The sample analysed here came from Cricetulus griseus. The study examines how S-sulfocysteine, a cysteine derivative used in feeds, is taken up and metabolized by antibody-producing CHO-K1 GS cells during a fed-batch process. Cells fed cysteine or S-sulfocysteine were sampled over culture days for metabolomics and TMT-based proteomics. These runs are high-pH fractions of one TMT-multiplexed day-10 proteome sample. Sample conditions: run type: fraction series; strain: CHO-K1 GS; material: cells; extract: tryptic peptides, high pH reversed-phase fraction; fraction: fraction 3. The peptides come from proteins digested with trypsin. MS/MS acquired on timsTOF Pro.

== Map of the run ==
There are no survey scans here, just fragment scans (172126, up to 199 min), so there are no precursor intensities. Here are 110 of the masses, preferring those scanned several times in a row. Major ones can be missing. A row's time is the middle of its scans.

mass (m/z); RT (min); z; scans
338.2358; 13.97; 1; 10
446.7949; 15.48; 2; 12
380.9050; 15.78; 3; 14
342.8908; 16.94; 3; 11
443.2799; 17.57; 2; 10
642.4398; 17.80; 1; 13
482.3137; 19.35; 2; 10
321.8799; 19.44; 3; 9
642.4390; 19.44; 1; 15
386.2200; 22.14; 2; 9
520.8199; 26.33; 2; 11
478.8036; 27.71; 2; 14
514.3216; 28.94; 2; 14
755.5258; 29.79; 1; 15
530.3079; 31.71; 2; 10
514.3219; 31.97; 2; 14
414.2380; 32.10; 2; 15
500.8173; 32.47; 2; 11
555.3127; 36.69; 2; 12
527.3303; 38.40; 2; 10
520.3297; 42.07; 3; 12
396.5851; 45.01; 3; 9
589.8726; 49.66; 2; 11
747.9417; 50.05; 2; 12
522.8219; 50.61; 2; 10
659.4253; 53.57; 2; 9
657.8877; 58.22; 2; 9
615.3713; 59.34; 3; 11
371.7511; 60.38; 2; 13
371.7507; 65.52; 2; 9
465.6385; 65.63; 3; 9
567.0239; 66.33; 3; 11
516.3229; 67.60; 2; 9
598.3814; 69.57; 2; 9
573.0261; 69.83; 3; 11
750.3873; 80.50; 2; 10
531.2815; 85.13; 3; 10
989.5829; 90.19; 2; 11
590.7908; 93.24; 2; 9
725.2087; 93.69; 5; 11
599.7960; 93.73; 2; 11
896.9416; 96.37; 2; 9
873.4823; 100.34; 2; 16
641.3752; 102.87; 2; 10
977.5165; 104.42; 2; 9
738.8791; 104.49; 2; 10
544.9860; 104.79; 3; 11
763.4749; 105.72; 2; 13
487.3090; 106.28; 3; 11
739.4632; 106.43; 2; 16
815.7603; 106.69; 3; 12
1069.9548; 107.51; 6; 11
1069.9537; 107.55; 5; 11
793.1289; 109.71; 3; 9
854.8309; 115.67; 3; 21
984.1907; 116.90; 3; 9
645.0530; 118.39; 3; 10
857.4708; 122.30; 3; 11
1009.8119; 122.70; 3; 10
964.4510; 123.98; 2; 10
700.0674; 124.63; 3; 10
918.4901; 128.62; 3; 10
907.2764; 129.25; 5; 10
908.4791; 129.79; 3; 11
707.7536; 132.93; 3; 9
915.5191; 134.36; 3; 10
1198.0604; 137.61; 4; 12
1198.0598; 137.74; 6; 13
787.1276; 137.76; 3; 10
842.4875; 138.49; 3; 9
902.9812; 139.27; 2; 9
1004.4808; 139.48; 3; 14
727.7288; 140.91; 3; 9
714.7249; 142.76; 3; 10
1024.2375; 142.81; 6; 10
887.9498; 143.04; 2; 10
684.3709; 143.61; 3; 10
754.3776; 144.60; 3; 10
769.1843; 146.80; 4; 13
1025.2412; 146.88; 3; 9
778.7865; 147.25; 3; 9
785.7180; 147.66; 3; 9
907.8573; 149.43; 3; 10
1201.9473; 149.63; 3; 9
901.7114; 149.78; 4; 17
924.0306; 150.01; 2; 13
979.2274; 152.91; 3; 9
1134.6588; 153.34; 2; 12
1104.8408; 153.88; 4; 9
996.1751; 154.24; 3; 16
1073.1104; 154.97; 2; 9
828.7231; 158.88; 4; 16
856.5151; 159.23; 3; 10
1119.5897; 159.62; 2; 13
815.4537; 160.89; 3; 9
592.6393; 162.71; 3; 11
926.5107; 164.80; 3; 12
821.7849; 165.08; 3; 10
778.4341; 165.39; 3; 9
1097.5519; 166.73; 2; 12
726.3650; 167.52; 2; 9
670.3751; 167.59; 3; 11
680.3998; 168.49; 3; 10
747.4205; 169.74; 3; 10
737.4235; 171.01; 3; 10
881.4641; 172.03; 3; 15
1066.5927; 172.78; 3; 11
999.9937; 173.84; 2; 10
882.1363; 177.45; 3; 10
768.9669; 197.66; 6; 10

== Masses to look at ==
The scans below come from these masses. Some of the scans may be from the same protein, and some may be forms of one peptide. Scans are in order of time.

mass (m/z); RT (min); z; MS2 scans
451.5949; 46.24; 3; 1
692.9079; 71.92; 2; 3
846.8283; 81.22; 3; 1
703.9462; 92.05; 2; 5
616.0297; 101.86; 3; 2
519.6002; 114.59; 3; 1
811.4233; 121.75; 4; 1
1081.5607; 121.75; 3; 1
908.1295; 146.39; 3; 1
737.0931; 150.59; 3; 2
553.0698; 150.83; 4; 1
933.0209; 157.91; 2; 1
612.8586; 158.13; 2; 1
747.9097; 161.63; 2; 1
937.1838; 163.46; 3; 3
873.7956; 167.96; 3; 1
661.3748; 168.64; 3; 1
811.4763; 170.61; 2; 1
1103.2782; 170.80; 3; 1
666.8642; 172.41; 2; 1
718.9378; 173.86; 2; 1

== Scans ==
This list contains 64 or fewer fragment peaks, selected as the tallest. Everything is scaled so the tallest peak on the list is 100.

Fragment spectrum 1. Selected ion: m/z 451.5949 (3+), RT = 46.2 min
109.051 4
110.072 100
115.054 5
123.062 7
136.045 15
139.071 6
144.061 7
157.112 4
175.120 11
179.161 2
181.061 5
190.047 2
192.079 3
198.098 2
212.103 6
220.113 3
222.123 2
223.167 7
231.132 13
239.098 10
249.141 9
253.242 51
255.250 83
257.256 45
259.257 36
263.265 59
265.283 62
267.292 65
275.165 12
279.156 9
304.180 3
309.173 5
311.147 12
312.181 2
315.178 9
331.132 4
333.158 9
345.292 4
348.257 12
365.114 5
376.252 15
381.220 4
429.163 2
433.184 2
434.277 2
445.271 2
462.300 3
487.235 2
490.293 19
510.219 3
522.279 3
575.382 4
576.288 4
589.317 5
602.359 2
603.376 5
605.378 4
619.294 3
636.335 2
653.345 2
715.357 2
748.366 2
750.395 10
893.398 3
Ranking:
- (tmtpro)-ANLPNQVHR (0.50)
- none of these (0.50)
Assignments: 175.120: y1 | 312.181: y2 | 653.345: y5 | 750.395: y6 | 376.252: b1 | 490.293: b2 | 603.376: b3 | 522.279: y4-NH3 | 348.257: a1 | 462.300: a2 | 575.382: a3 | 576.288: int(PNQVH) | 110.072: imm. H

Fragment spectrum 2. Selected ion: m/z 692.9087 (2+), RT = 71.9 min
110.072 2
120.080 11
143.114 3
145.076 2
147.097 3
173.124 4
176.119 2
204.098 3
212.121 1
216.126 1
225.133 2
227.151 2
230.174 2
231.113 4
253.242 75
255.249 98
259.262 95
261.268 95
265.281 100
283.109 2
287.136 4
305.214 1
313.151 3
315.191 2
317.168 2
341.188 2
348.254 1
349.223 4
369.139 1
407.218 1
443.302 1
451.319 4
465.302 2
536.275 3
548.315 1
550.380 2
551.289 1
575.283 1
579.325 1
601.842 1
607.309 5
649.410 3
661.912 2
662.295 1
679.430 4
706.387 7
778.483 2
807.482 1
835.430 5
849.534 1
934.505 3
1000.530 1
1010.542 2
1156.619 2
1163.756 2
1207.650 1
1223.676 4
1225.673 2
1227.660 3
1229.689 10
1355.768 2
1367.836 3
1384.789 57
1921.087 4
Ranking:
- (tmtpro)-AC(cam)AVEVK(tmtpro) (0.90)
Assignments: 451.319: y1 | 550.380: y2 | 679.430: y3 | 849.534: y5 | 536.275: b2 | 706.387: b4 | 835.430: b5 | 934.505: b6 | 348.254: a1 | 579.325: a3 | 305.214: intact tag

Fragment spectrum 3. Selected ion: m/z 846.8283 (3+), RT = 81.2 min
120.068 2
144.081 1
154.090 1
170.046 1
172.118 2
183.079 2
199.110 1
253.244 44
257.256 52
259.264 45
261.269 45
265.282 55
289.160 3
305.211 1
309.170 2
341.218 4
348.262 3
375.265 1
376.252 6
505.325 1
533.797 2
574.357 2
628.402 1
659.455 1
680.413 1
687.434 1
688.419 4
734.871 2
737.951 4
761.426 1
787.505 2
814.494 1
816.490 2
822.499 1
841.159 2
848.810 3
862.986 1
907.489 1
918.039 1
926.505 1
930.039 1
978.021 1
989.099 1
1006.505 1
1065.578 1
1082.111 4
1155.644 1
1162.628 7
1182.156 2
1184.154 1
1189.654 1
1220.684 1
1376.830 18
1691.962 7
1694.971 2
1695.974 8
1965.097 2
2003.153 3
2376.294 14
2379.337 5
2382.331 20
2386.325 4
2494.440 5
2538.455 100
Ranking:
- (tmtpro)-APTLQEK(tmtpro)PPGTETEK(tmtpro) (0.90)
Assignments: 1065.578: y7 | 1162.628: y8 | 926.505: y11^2 | 1965.097: y12 | 1082.111: y14^2 | 376.252: b1 | 574.357: b3 | 687.434: b4 | 1376.830: b7 | 814.494: b10^2 | 680.413: b7-NH3^2 | 348.262: a1 | 841.159: p-NH3^3 | 2538.455: p

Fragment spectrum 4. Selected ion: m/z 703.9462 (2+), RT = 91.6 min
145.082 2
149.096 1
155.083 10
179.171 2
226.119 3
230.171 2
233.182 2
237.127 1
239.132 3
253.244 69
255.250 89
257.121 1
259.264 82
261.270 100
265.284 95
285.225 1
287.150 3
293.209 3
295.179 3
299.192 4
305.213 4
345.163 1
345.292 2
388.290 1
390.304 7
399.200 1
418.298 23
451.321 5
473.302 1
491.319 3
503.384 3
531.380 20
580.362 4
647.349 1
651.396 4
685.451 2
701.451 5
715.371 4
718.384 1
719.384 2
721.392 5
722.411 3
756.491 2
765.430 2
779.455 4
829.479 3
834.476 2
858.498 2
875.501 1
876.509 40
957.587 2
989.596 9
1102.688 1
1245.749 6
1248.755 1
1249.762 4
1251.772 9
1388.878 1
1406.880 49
Ranking:
- (tmtpro)-IIPGAAEK(tmtpro) (0.99)
Assignments: 451.321: y1 | 580.362: y2 | 651.396: y3 | 779.455: y5 | 876.509: y6 | 989.596: y7 | 418.298: b1 | 531.380: b2 | 685.451: b4 | 756.491: b5 | 858.498: y6-H2O | 390.304: a1 | 503.384: a2 | 1406.880: p | 305.213: intact tag

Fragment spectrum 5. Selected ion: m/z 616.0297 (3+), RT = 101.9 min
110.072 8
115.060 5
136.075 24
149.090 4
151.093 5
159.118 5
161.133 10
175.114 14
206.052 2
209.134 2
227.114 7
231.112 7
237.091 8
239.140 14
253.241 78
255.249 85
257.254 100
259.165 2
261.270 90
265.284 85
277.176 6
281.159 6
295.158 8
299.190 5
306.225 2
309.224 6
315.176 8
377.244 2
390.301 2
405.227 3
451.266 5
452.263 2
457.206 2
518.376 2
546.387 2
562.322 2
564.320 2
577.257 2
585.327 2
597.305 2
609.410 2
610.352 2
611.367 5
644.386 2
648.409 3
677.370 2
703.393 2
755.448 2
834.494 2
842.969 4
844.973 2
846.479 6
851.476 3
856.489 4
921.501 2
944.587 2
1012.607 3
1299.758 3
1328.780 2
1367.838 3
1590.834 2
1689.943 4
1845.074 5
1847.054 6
Ranking:
- (tmtpro)-LVMADK(tmtpro)ELYR (0.90)
Assignments: 451.266: y3 | 1012.607: y5 | 564.320: y6^2 | 648.409: b3 | 390.301: a1 | 610.352: p-NH3^3 | 136.075: imm. Y

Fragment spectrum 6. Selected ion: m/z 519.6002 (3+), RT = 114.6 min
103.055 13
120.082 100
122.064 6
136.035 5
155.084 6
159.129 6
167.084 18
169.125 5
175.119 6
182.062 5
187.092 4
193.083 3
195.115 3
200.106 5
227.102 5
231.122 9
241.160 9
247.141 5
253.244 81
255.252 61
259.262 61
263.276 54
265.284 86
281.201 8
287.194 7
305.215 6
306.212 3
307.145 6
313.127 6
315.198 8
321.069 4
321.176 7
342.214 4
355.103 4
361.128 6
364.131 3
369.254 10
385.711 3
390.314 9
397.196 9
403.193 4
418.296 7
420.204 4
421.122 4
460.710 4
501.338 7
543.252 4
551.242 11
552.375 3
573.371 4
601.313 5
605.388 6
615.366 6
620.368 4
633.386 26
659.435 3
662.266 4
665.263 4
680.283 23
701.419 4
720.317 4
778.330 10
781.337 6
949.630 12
Ranking:
- (tmtpro)-LTNFPEMMNR (0.99)
Assignments: 175.119: y1 | 420.204: y3 | 551.242: y4 | 680.283: y5 | 418.296: b1 | 633.386: b3 | 662.266: y5-H2O | 501.338: b2-H2O | 605.388: a3 | 120.082: imm. F | 305.215: intact tag

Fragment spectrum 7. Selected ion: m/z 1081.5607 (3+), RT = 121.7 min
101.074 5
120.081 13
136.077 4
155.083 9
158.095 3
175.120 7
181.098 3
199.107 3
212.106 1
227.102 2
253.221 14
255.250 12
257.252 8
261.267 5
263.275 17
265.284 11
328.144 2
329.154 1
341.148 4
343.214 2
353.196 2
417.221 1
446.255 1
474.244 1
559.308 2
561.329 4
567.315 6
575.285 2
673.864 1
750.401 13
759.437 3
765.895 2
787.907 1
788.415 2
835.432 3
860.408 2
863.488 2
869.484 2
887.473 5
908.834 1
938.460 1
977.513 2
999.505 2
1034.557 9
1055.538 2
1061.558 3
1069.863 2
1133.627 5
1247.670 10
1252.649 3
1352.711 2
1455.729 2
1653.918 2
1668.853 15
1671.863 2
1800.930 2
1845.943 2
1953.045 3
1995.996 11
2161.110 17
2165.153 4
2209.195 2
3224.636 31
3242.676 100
Ranking:
- (tmtpro)-QQPTQFVNPETPGYVGFANLPNQVHR (0.99)
Assignments: 175.120: y1 | 750.401: y6 | 863.488: y7 | 977.513: y8 | 1252.649: y11 | 1668.853: y15 | 1995.996: y18 | 1055.538: y19^2 | 561.329: b2 | 759.437: b4 | 1034.557: b6 | 1133.627: b7 | 1247.670: b8 | 1671.863: b12 | 158.095: y1-NH3 | 869.484: b5-H2O | 1455.729: b10-H2O | 3242.676: p | 120.081: imm. F | 136.077: imm. Y

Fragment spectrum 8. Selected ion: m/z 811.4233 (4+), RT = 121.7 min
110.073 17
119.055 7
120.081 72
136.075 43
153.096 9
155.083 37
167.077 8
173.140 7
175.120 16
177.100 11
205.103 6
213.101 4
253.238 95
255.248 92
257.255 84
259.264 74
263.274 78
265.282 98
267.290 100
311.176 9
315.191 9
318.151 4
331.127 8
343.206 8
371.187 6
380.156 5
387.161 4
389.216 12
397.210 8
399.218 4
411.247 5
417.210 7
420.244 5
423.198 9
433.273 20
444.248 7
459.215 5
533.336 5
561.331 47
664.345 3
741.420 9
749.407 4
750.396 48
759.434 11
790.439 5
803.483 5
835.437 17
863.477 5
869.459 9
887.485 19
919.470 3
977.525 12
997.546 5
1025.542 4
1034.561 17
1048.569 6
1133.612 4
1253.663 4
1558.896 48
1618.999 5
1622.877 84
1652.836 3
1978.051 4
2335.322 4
The same neutral mass as scan 7, at another charge and at about the same time. The peaks in common include that scan's b2, b4, b6, b7, y1, y6, y7 and y8.
Ranking:
- (tmtpro)-QQPTQFVNPETPGYVGFANLPNQVHR (0.99)
Assignments: 175.120: y1 | 411.247: y3 | 750.396: y6 | 863.477: y7 | 977.525: y8 | 1048.569: y9 | 399.218: y10^3 | 433.273: b1 | 561.331: b2 | 759.434: b4 | 887.485: b5 | 1034.561: b6 | 1133.612: b7 | 741.420: b4-H2O | 533.336: a2 | 417.210: int(PGYV) | 110.073: imm. H | 120.081: imm. F | 136.075: imm. Y

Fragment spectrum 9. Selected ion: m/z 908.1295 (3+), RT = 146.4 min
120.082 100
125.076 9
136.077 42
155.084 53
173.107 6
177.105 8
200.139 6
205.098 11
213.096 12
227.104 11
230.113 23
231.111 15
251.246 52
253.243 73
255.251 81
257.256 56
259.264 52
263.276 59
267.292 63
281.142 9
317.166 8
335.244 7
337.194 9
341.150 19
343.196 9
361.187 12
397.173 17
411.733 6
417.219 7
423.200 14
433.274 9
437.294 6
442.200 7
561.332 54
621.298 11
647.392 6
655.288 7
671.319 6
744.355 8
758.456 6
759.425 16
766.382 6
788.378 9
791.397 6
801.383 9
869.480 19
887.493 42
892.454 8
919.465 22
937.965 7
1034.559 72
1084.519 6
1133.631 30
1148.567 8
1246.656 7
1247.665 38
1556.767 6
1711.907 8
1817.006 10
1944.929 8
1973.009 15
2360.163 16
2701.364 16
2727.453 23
Relative to scan 7, this peptide measures about 520.29 Da lighter. Recurring here: that scan's b2, b4, b6, b7 and b8. Shifted by that mass: scan 7's y6 to 230.113 (y2 here), y7 to 343.196 (y3 here), y15 to 1148.567 (y11 here).
Ranking:
- (tmtpro)-QQPTQFVNPETPGYVGFANLPN (0.90)
Assignments: 230.113: y2 | 343.196: y3 | 1148.567: y11 | 433.274: b1 | 561.332: b2 | 759.425: b4 | 887.493: b5 | 1034.559: b6 | 1133.631: b7 | 1247.665: b8 | 869.480: b5-H2O | 1973.009: b15-H2O | 361.187: int(FVN) | 621.298: int(PGYVGF) | 120.082: imm. F | 136.077: imm. Y

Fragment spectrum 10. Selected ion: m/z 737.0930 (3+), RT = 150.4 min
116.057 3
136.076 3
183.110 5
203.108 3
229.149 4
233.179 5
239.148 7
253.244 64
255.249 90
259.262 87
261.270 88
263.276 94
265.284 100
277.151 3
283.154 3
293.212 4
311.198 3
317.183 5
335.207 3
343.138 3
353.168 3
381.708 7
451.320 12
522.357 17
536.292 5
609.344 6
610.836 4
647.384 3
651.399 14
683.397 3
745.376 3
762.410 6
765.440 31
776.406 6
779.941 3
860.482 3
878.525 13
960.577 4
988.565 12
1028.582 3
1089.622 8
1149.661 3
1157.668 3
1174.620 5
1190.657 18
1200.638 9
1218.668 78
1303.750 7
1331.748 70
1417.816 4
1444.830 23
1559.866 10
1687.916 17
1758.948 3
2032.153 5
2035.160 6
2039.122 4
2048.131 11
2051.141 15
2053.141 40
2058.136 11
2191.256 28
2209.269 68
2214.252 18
Ranking:
- (tmtpro)-ARDDLITELLNEAK(tmtpro) (0.99)
Assignments: 451.320: y1 | 522.357: y2 | 651.399: y3 | 765.440: y4 | 878.525: y5 | 647.384: b3 | 762.410: b4 | 381.708: b4^2 | 988.565: b6 | 1089.622: b7 | 1218.668: b8 | 1331.748: b9 | 1444.830: b10 | 779.941: b11^2 | 1687.916: b12 | 1758.948: b13 | 745.376: b4-NH3 | 960.577: a6 | 1303.750: a9 | 2209.269: p

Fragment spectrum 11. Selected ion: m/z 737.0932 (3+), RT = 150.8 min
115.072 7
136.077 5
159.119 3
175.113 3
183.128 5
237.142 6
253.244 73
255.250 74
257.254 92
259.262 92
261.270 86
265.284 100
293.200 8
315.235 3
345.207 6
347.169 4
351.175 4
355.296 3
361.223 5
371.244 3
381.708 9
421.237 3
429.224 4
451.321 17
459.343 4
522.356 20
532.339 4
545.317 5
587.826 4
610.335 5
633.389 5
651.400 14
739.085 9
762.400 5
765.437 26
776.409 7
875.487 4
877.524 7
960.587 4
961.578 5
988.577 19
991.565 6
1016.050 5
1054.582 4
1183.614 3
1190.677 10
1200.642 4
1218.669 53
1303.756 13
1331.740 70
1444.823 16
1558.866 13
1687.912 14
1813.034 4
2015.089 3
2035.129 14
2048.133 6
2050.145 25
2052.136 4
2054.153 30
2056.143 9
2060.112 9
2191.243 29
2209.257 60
The same precursor as scan 10 and at about the same time. The peaks in common include that scan's b8, b9, b10, b12, y1, y2, y3 and y4.
Ranking:
- (tmtpro)-ARDDLITELLNEAK(tmtpro) (0.99)
Assignments: 451.321: y1 | 522.356: y2 | 651.400: y3 | 765.437: y4 | 762.400: b4 | 381.708: b4^2 | 875.487: b5 | 988.577: b6 | 545.317: b7^2 | 1218.669: b8 | 1331.740: b9 | 1444.823: b10 | 1558.866: b11 | 1687.912: b12 | 633.389: y3-H2O | 1200.642: b8-H2O | 1303.756: a9 | 2209.257: p

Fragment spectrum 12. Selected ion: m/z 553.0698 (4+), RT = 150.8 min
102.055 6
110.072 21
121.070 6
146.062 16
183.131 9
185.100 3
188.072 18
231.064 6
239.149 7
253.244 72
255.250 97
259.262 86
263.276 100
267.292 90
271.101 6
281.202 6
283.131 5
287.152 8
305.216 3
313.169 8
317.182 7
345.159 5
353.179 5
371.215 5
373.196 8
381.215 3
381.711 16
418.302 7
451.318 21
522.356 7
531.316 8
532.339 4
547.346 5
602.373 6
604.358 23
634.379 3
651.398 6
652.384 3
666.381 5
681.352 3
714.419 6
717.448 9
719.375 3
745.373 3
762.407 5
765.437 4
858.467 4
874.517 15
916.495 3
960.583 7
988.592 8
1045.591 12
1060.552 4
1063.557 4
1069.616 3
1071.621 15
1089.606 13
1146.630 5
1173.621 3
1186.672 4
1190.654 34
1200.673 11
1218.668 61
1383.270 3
The same neutral mass as scan 10, at another charge and at about the same time. Shared peaks include scan 10's b4, b4^2, b7, b8, y1, y2, y3 and y4.
Ranking:
- (tmtpro)-ARDDLITELLNEAK(tmtpro) (0.99)
Assignments: 451.318: y1 | 522.356: y2 | 651.398: y3 | 765.437: y4 | 762.407: b4 | 381.711: b4^2 | 988.592: b6 | 1089.606: b7 | 1218.668: b8 | 666.381: b9^2 | 634.379: y3-NH3 | 745.373: b4-NH3 | 373.196: b4-NH3^2 | 858.467: b5-NH3 | 1071.621: b7-H2O | 1200.673: b8-H2O | 714.419: b10-NH3^2 | 960.583: a6 | 102.055: imm. E | 305.216: intact tag

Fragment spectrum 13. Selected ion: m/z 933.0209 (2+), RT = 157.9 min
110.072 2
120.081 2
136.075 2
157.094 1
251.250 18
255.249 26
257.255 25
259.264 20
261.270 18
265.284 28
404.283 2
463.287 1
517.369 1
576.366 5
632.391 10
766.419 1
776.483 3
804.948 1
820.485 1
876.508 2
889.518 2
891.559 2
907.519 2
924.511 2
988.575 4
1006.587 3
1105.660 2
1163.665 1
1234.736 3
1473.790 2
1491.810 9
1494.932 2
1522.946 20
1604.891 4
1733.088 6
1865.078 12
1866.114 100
Ranking:
- (tmtpro)-ASIPFSVVGSNQLIE (0.90)
Assignments: 463.287: b2 | 576.366: b3 | 820.485: b5 | 907.519: b6 | 1006.587: b7 | 1105.660: b8 | 1491.810: b12 | 1604.891: b13 | 988.575: b7-H2O | 1473.790: b12-H2O | 924.511: p-NH3^2 | 120.081: imm. F

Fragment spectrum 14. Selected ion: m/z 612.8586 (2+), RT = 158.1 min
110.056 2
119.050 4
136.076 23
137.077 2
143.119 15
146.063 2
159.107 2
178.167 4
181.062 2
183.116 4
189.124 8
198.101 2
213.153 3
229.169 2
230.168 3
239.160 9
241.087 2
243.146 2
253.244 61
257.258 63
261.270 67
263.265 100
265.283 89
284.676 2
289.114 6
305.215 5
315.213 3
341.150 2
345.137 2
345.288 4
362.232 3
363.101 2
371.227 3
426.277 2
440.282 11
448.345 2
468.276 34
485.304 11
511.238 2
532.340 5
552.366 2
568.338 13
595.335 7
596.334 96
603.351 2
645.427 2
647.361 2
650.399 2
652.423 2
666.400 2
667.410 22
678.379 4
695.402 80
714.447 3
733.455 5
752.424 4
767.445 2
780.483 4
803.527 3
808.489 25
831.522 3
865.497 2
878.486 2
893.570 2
Ranking:
- (tmtpro)-YQVLLDGL (0.90)
Assignments: 189.124: y2 | 468.276: b1 | 596.334: b2 | 695.402: b3 | 808.489: b4 | 678.379: b3-NH3 | 440.282: a1 | 568.338: a2 | 667.410: a3 | 136.076: imm. Y | 305.215: intact tag

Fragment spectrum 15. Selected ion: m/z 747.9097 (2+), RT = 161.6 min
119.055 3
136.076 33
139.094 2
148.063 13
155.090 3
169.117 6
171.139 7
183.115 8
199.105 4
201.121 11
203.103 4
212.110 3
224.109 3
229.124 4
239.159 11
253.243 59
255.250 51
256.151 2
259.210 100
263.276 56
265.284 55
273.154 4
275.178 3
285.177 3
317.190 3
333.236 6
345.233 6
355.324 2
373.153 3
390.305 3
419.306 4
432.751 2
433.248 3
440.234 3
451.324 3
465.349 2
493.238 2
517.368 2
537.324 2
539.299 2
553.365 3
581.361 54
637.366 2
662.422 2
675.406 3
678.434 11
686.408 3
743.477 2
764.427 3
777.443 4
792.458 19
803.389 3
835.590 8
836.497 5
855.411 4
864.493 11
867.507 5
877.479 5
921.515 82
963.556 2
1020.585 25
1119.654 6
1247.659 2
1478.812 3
Ranking:
- (tmtpro)-LYPWGVVEVE (0.99)
Assignments: 148.063: y1 | 581.361: b2 | 864.493: b4 | 921.515: b5 | 1020.585: b6 | 1119.654: b7 | 390.305: a1 | 553.365: a2 | 836.497: a4 | 539.299: int(PWGVV) | 136.076: imm. Y

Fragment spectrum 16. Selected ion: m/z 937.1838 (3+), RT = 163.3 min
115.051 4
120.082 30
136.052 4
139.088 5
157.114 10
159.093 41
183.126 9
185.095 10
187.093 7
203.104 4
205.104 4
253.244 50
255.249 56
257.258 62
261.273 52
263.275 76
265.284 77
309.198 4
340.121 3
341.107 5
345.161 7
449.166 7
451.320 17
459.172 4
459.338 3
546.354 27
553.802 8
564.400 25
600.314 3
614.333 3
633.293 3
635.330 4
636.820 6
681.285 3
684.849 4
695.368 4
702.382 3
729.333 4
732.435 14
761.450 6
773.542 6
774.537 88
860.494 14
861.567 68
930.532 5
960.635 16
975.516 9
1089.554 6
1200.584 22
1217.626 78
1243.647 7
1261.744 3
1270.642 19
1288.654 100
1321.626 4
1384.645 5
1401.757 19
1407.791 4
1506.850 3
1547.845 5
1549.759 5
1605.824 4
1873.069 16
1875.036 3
Ranking:
- (tmtpro)-QIWQDNQALFGDEVSPLLK(tmtpro) (0.99)
Assignments: 451.320: y1 | 564.400: y2 | 774.537: y4 | 861.567: y5 | 960.635: y6 | 1261.744: y9 | 761.450: y11^2 | 546.354: b2 | 732.435: b3 | 860.494: b4 | 975.516: b5 | 1089.554: b6 | 1217.626: b7 | 1288.654: b8 | 1401.757: b9 | 1605.824: b11 | 1200.584: b7-NH3 | 1270.642: b8-H2O | 449.166: int(FGDE) | 120.082: imm. F | 159.093: imm. W

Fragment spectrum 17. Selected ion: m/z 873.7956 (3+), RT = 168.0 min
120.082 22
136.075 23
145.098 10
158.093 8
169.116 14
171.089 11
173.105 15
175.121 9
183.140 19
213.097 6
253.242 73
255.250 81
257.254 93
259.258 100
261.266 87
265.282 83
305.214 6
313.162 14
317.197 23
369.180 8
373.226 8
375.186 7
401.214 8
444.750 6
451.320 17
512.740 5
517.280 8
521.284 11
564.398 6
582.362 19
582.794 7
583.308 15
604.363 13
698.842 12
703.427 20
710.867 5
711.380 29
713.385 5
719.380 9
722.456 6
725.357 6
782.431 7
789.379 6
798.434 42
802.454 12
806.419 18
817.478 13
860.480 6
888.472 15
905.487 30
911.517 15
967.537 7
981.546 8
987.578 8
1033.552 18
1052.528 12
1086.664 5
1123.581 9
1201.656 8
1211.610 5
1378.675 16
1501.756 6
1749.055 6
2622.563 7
Ranking:
- (tmtpro)-ESPTSVQMMTAQLLSEMK(tmtpro) (0.99)
Assignments: 451.320: y1 | 582.362: y2 | 798.434: y4 | 911.517: y5 | 521.284: b2 | 719.380: b4 | 806.419: b5 | 905.487: b6 | 1033.552: b7 | 1378.675: b10-H2O | 305.214: intact tag
Likely interfering peptide: (tmtpro)-DALVNAVVDPLSAYSSAVSSVPR/3 at m/z 874.47, with 604.363: b3 | 703.427: b4 | 987.578: b7 | 1052.528: y10

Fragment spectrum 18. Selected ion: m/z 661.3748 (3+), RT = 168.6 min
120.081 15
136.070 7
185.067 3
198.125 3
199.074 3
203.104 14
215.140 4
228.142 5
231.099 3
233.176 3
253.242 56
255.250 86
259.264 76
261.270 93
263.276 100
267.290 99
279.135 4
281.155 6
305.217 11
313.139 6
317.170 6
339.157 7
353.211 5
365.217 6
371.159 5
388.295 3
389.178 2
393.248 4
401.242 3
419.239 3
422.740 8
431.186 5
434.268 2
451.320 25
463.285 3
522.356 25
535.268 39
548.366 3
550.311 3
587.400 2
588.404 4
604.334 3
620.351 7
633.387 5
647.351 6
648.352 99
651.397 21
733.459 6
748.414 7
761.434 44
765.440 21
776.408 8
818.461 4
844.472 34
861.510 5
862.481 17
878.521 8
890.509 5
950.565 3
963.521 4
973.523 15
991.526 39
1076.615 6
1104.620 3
Against scan 12, this peptide measures about 227.15 Da lighter. The peaks in common include scan 12's y1, y2, y3 and y4. Shifted by that mass: scan 12's b4 to 535.268 (b2 here), b6 to 761.434 (b4 here), b8 to 991.526 (b6 here).
Ranking:
- (tmtpro)-DDLITELLNEAK(tmtpro) (0.90)
Assignments: 451.320: y1 | 522.356: y2 | 651.397: y3 | 765.440: y4 | 878.521: y5 | 535.268: b2 | 648.352: b3 | 761.434: b4 | 862.481: b5 | 991.526: b6 | 633.387: y3-H2O | 748.414: y4-NH3 | 844.472: b5-H2O | 973.523: b6-H2O | 620.351: a3

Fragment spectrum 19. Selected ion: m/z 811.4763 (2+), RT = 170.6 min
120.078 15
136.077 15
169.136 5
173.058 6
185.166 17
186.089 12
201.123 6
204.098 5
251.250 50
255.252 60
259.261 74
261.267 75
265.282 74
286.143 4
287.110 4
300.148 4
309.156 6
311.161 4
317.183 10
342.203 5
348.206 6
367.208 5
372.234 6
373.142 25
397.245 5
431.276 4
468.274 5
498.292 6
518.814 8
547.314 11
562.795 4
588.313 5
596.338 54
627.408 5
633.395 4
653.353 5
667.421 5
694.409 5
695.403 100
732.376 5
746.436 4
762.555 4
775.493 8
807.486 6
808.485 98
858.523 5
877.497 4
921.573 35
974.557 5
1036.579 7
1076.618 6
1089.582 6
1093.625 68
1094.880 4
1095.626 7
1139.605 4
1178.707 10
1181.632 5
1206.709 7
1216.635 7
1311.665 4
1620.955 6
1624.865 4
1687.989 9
Compared with scan 14, this peptide measures about 397.24 Da heavier. The peaks in common include that scan's b1, b2, b3 and b4.
Ranking:
- (tmtpro)-YQVLLDGLVLQG (0.99)
Assignments: 204.098: y2 | 317.183: y3 | 468.274: b1 | 596.338: b2 | 695.403: b3 | 808.485: b4 | 921.573: b5 | 1093.625: b7 | 1206.709: b8 | 186.089: y2-H2O | 667.421: a3 | 1178.707: a8 | 342.203: int(LLD) | 136.077: imm. Y

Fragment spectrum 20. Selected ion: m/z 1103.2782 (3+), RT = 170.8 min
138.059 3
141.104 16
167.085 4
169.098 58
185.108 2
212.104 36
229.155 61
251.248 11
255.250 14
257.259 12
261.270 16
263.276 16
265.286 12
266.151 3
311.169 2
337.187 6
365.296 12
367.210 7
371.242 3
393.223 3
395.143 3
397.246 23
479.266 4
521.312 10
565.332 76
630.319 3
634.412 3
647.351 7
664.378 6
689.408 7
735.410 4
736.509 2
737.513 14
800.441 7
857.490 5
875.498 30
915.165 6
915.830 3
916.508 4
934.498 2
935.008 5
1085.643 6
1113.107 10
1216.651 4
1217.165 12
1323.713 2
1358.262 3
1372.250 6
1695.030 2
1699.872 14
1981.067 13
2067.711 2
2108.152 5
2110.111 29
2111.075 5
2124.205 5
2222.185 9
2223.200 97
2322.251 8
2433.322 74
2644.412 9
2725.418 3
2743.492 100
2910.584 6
Ranking:
- (tmtpro)-K(tmtpro)PS(ph)PTQAAETPALELPLPNVPAPAPL (0.55)
- (tmtpro)-K(tmtpro)PSPTQAAET(ph)PALELPLPNVPAPAPL (0.20)
- none of these (0.25)
Same sequence; the site is what is uncertain.
Assignments (best match): 229.155: y2 | 397.246: y4 | 565.332: y6 | 875.498: y9 | 1085.643: y11 | 737.513: b1 | 664.378: b6^2 | 735.410: b8^2 | 1699.872: b10 | 934.498: b12^2 | 1981.067: b13 | 2110.111: b14 | 2223.200: b15 | 2433.322: b17 | 1217.165: b17^2 | 2644.412: b19 | 2743.492: b20 | 1372.250: b20^2 | 141.104: int(PA-CO) | 169.098: int(PA) | 212.104: int(PN) | 266.151: int(PAP) | 311.169: int(PNV) | 337.187: int(PAPA) | 521.312: int(PLPNV) | 935.008: b12^2+i

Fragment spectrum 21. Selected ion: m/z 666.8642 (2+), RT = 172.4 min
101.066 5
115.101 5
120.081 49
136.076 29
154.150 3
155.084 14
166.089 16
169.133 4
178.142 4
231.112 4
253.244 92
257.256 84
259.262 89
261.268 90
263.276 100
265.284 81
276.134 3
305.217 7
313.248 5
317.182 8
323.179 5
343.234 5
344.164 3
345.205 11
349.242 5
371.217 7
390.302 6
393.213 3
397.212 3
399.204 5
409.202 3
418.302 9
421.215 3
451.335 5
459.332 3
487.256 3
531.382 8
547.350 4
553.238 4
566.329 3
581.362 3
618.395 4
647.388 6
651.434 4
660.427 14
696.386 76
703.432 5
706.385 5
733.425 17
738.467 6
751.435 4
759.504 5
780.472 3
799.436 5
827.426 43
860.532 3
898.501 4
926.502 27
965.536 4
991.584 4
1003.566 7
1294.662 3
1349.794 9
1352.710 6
Ranking:
- (tmtpro)-LYDMVLQF (0.98)
Assignments: 166.089: y1 | 418.302: b1 | 581.362: b2 | 696.386: b3 | 827.426: b4 | 926.502: b5 | 276.134: y2-H2O | 390.302: a1 | 799.436: a4 | 898.501: a5 | 120.081: imm. F | 136.076: imm. Y | 305.217: intact tag

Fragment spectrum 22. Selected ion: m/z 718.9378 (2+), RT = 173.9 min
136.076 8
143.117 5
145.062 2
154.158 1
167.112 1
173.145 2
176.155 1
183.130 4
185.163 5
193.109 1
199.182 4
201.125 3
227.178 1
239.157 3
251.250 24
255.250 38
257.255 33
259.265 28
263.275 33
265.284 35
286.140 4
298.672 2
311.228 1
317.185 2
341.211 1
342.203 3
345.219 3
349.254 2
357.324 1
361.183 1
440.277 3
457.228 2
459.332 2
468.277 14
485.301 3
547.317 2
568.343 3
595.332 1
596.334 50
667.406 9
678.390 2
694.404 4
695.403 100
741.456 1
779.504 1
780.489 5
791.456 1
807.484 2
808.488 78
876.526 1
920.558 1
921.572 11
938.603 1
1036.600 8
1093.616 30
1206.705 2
Relative to scan 19, this peptide measures about 185.08 Da lighter. The peaks in common include that scan's b1, b2, b3, b4, b5, b7 and b8.
Ranking:
- (tmtpro)-YQVLLDGLVL (0.99)
Assignments: 468.277: b1 | 596.334: b2 | 695.403: b3 | 808.488: b4 | 921.572: b5 | 1036.600: b6 | 1093.616: b7 | 1206.705: b8 | 791.456: b4-NH3 | 568.343: a2 | 667.406: a3 | 780.489: a4 | 286.140: int(LDG) | 342.203: int(LLD) | 136.076: imm. Y

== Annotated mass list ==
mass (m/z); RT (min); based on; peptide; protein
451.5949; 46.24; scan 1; (tmtpro)-ANLPNQVHR (uncertain); Septin2, if the peptide is right
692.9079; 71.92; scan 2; (tmtpro)-AC(cam)AVEVK(tmtpro); Negative elongation factor complex member B (A0A8C2M7C9)
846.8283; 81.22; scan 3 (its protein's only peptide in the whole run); (tmtpro)-APTLQEK(tmtpro)PPGTETEK(tmtpro); Tmem186 (rests on one peptide)
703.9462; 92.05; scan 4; (tmtpro)-IIPGAAEK(tmtpro); Septin2
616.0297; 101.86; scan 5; (tmtpro)-LVMADK(tmtpro)ELYR; Negative elongation factor complex member B (A0A8C2M7C9)
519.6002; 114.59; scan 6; (tmtpro)-LTNFPEMMNR; COP9 signalosome complex subunit 2 (A0A061HZ28)
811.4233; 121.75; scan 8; (tmtpro)-QQPTQFVNPETPGYVGFANLPNQVHR; Septin2
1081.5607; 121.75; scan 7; (tmtpro)-QQPTQFVNPETPGYVGFANLPNQVHR; Septin2
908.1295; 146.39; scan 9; (tmtpro)-QQPTQFVNPETPGYVGFANLPN; Septin2
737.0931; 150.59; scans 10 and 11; (tmtpro)-ARDDLITELLNEAK(tmtpro); Atp6v1e1
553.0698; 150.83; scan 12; (tmtpro)-ARDDLITELLNEAK(tmtpro); Atp6v1e1
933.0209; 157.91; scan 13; (tmtpro)-ASIPFSVVGSNQLIE; Septin2
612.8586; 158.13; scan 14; (tmtpro)-YQVLLDGL; Atp6v1e1
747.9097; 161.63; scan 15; (tmtpro)-LYPWGVVEVE; Septin2
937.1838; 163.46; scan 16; (tmtpro)-QIWQDNQALFGDEVSPLLK(tmtpro); Negative elongation factor complex member B (A0A8C2M7C9)
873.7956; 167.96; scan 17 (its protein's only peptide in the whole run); (tmtpro)-ESPTSVQMMTAQLLSEMK(tmtpro); Meak7 (rests on one peptide)
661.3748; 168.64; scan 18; (tmtpro)-DDLITELLNEAK(tmtpro); Atp6v1e1
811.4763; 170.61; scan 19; (tmtpro)-YQVLLDGLVLQG; Atp6v1e1
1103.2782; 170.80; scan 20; (tmtpro)-K(tmtpro)PS(ph)PTQAAETPALELPLPNVPAPAPL (uncertain); Negative elongation factor complex member B (A0A8C2M7C9), if the peptide is right
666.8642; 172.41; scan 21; (tmtpro)-LYDMVLQF; Negative elongation factor complex member B (A0A8C2M7C9)
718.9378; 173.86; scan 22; (tmtpro)-YQVLLDGLVL; Atp6v1e1

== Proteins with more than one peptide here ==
- Scans 2, 5, 16 and 21: 4 peptides of Negative elongation factor complex member B (A0A8C2M7C9). These scans cover residues 181-197, 199-217 and 265-272 of its 631 residues. Scan 20 may belong here too.
- Scans 4, 7, 8, 9, 13 and 15: 5 peptides of Septin (Septin2, A0A8C2LWT2). These scans cover residues 4-29, 67-74, 233-247 and 257-266 of its 361 residues. Scan 1 may belong here too.
- Scans 10, 11, 12, 14, 18, 19 and 22: 5 peptides of ATPase, H+ transporting, lysosomal V1 subunit E1 (Atp6v1e1, A0A8C2MES9). These scans cover residues 86-99 and 112-123 of its 226 residues.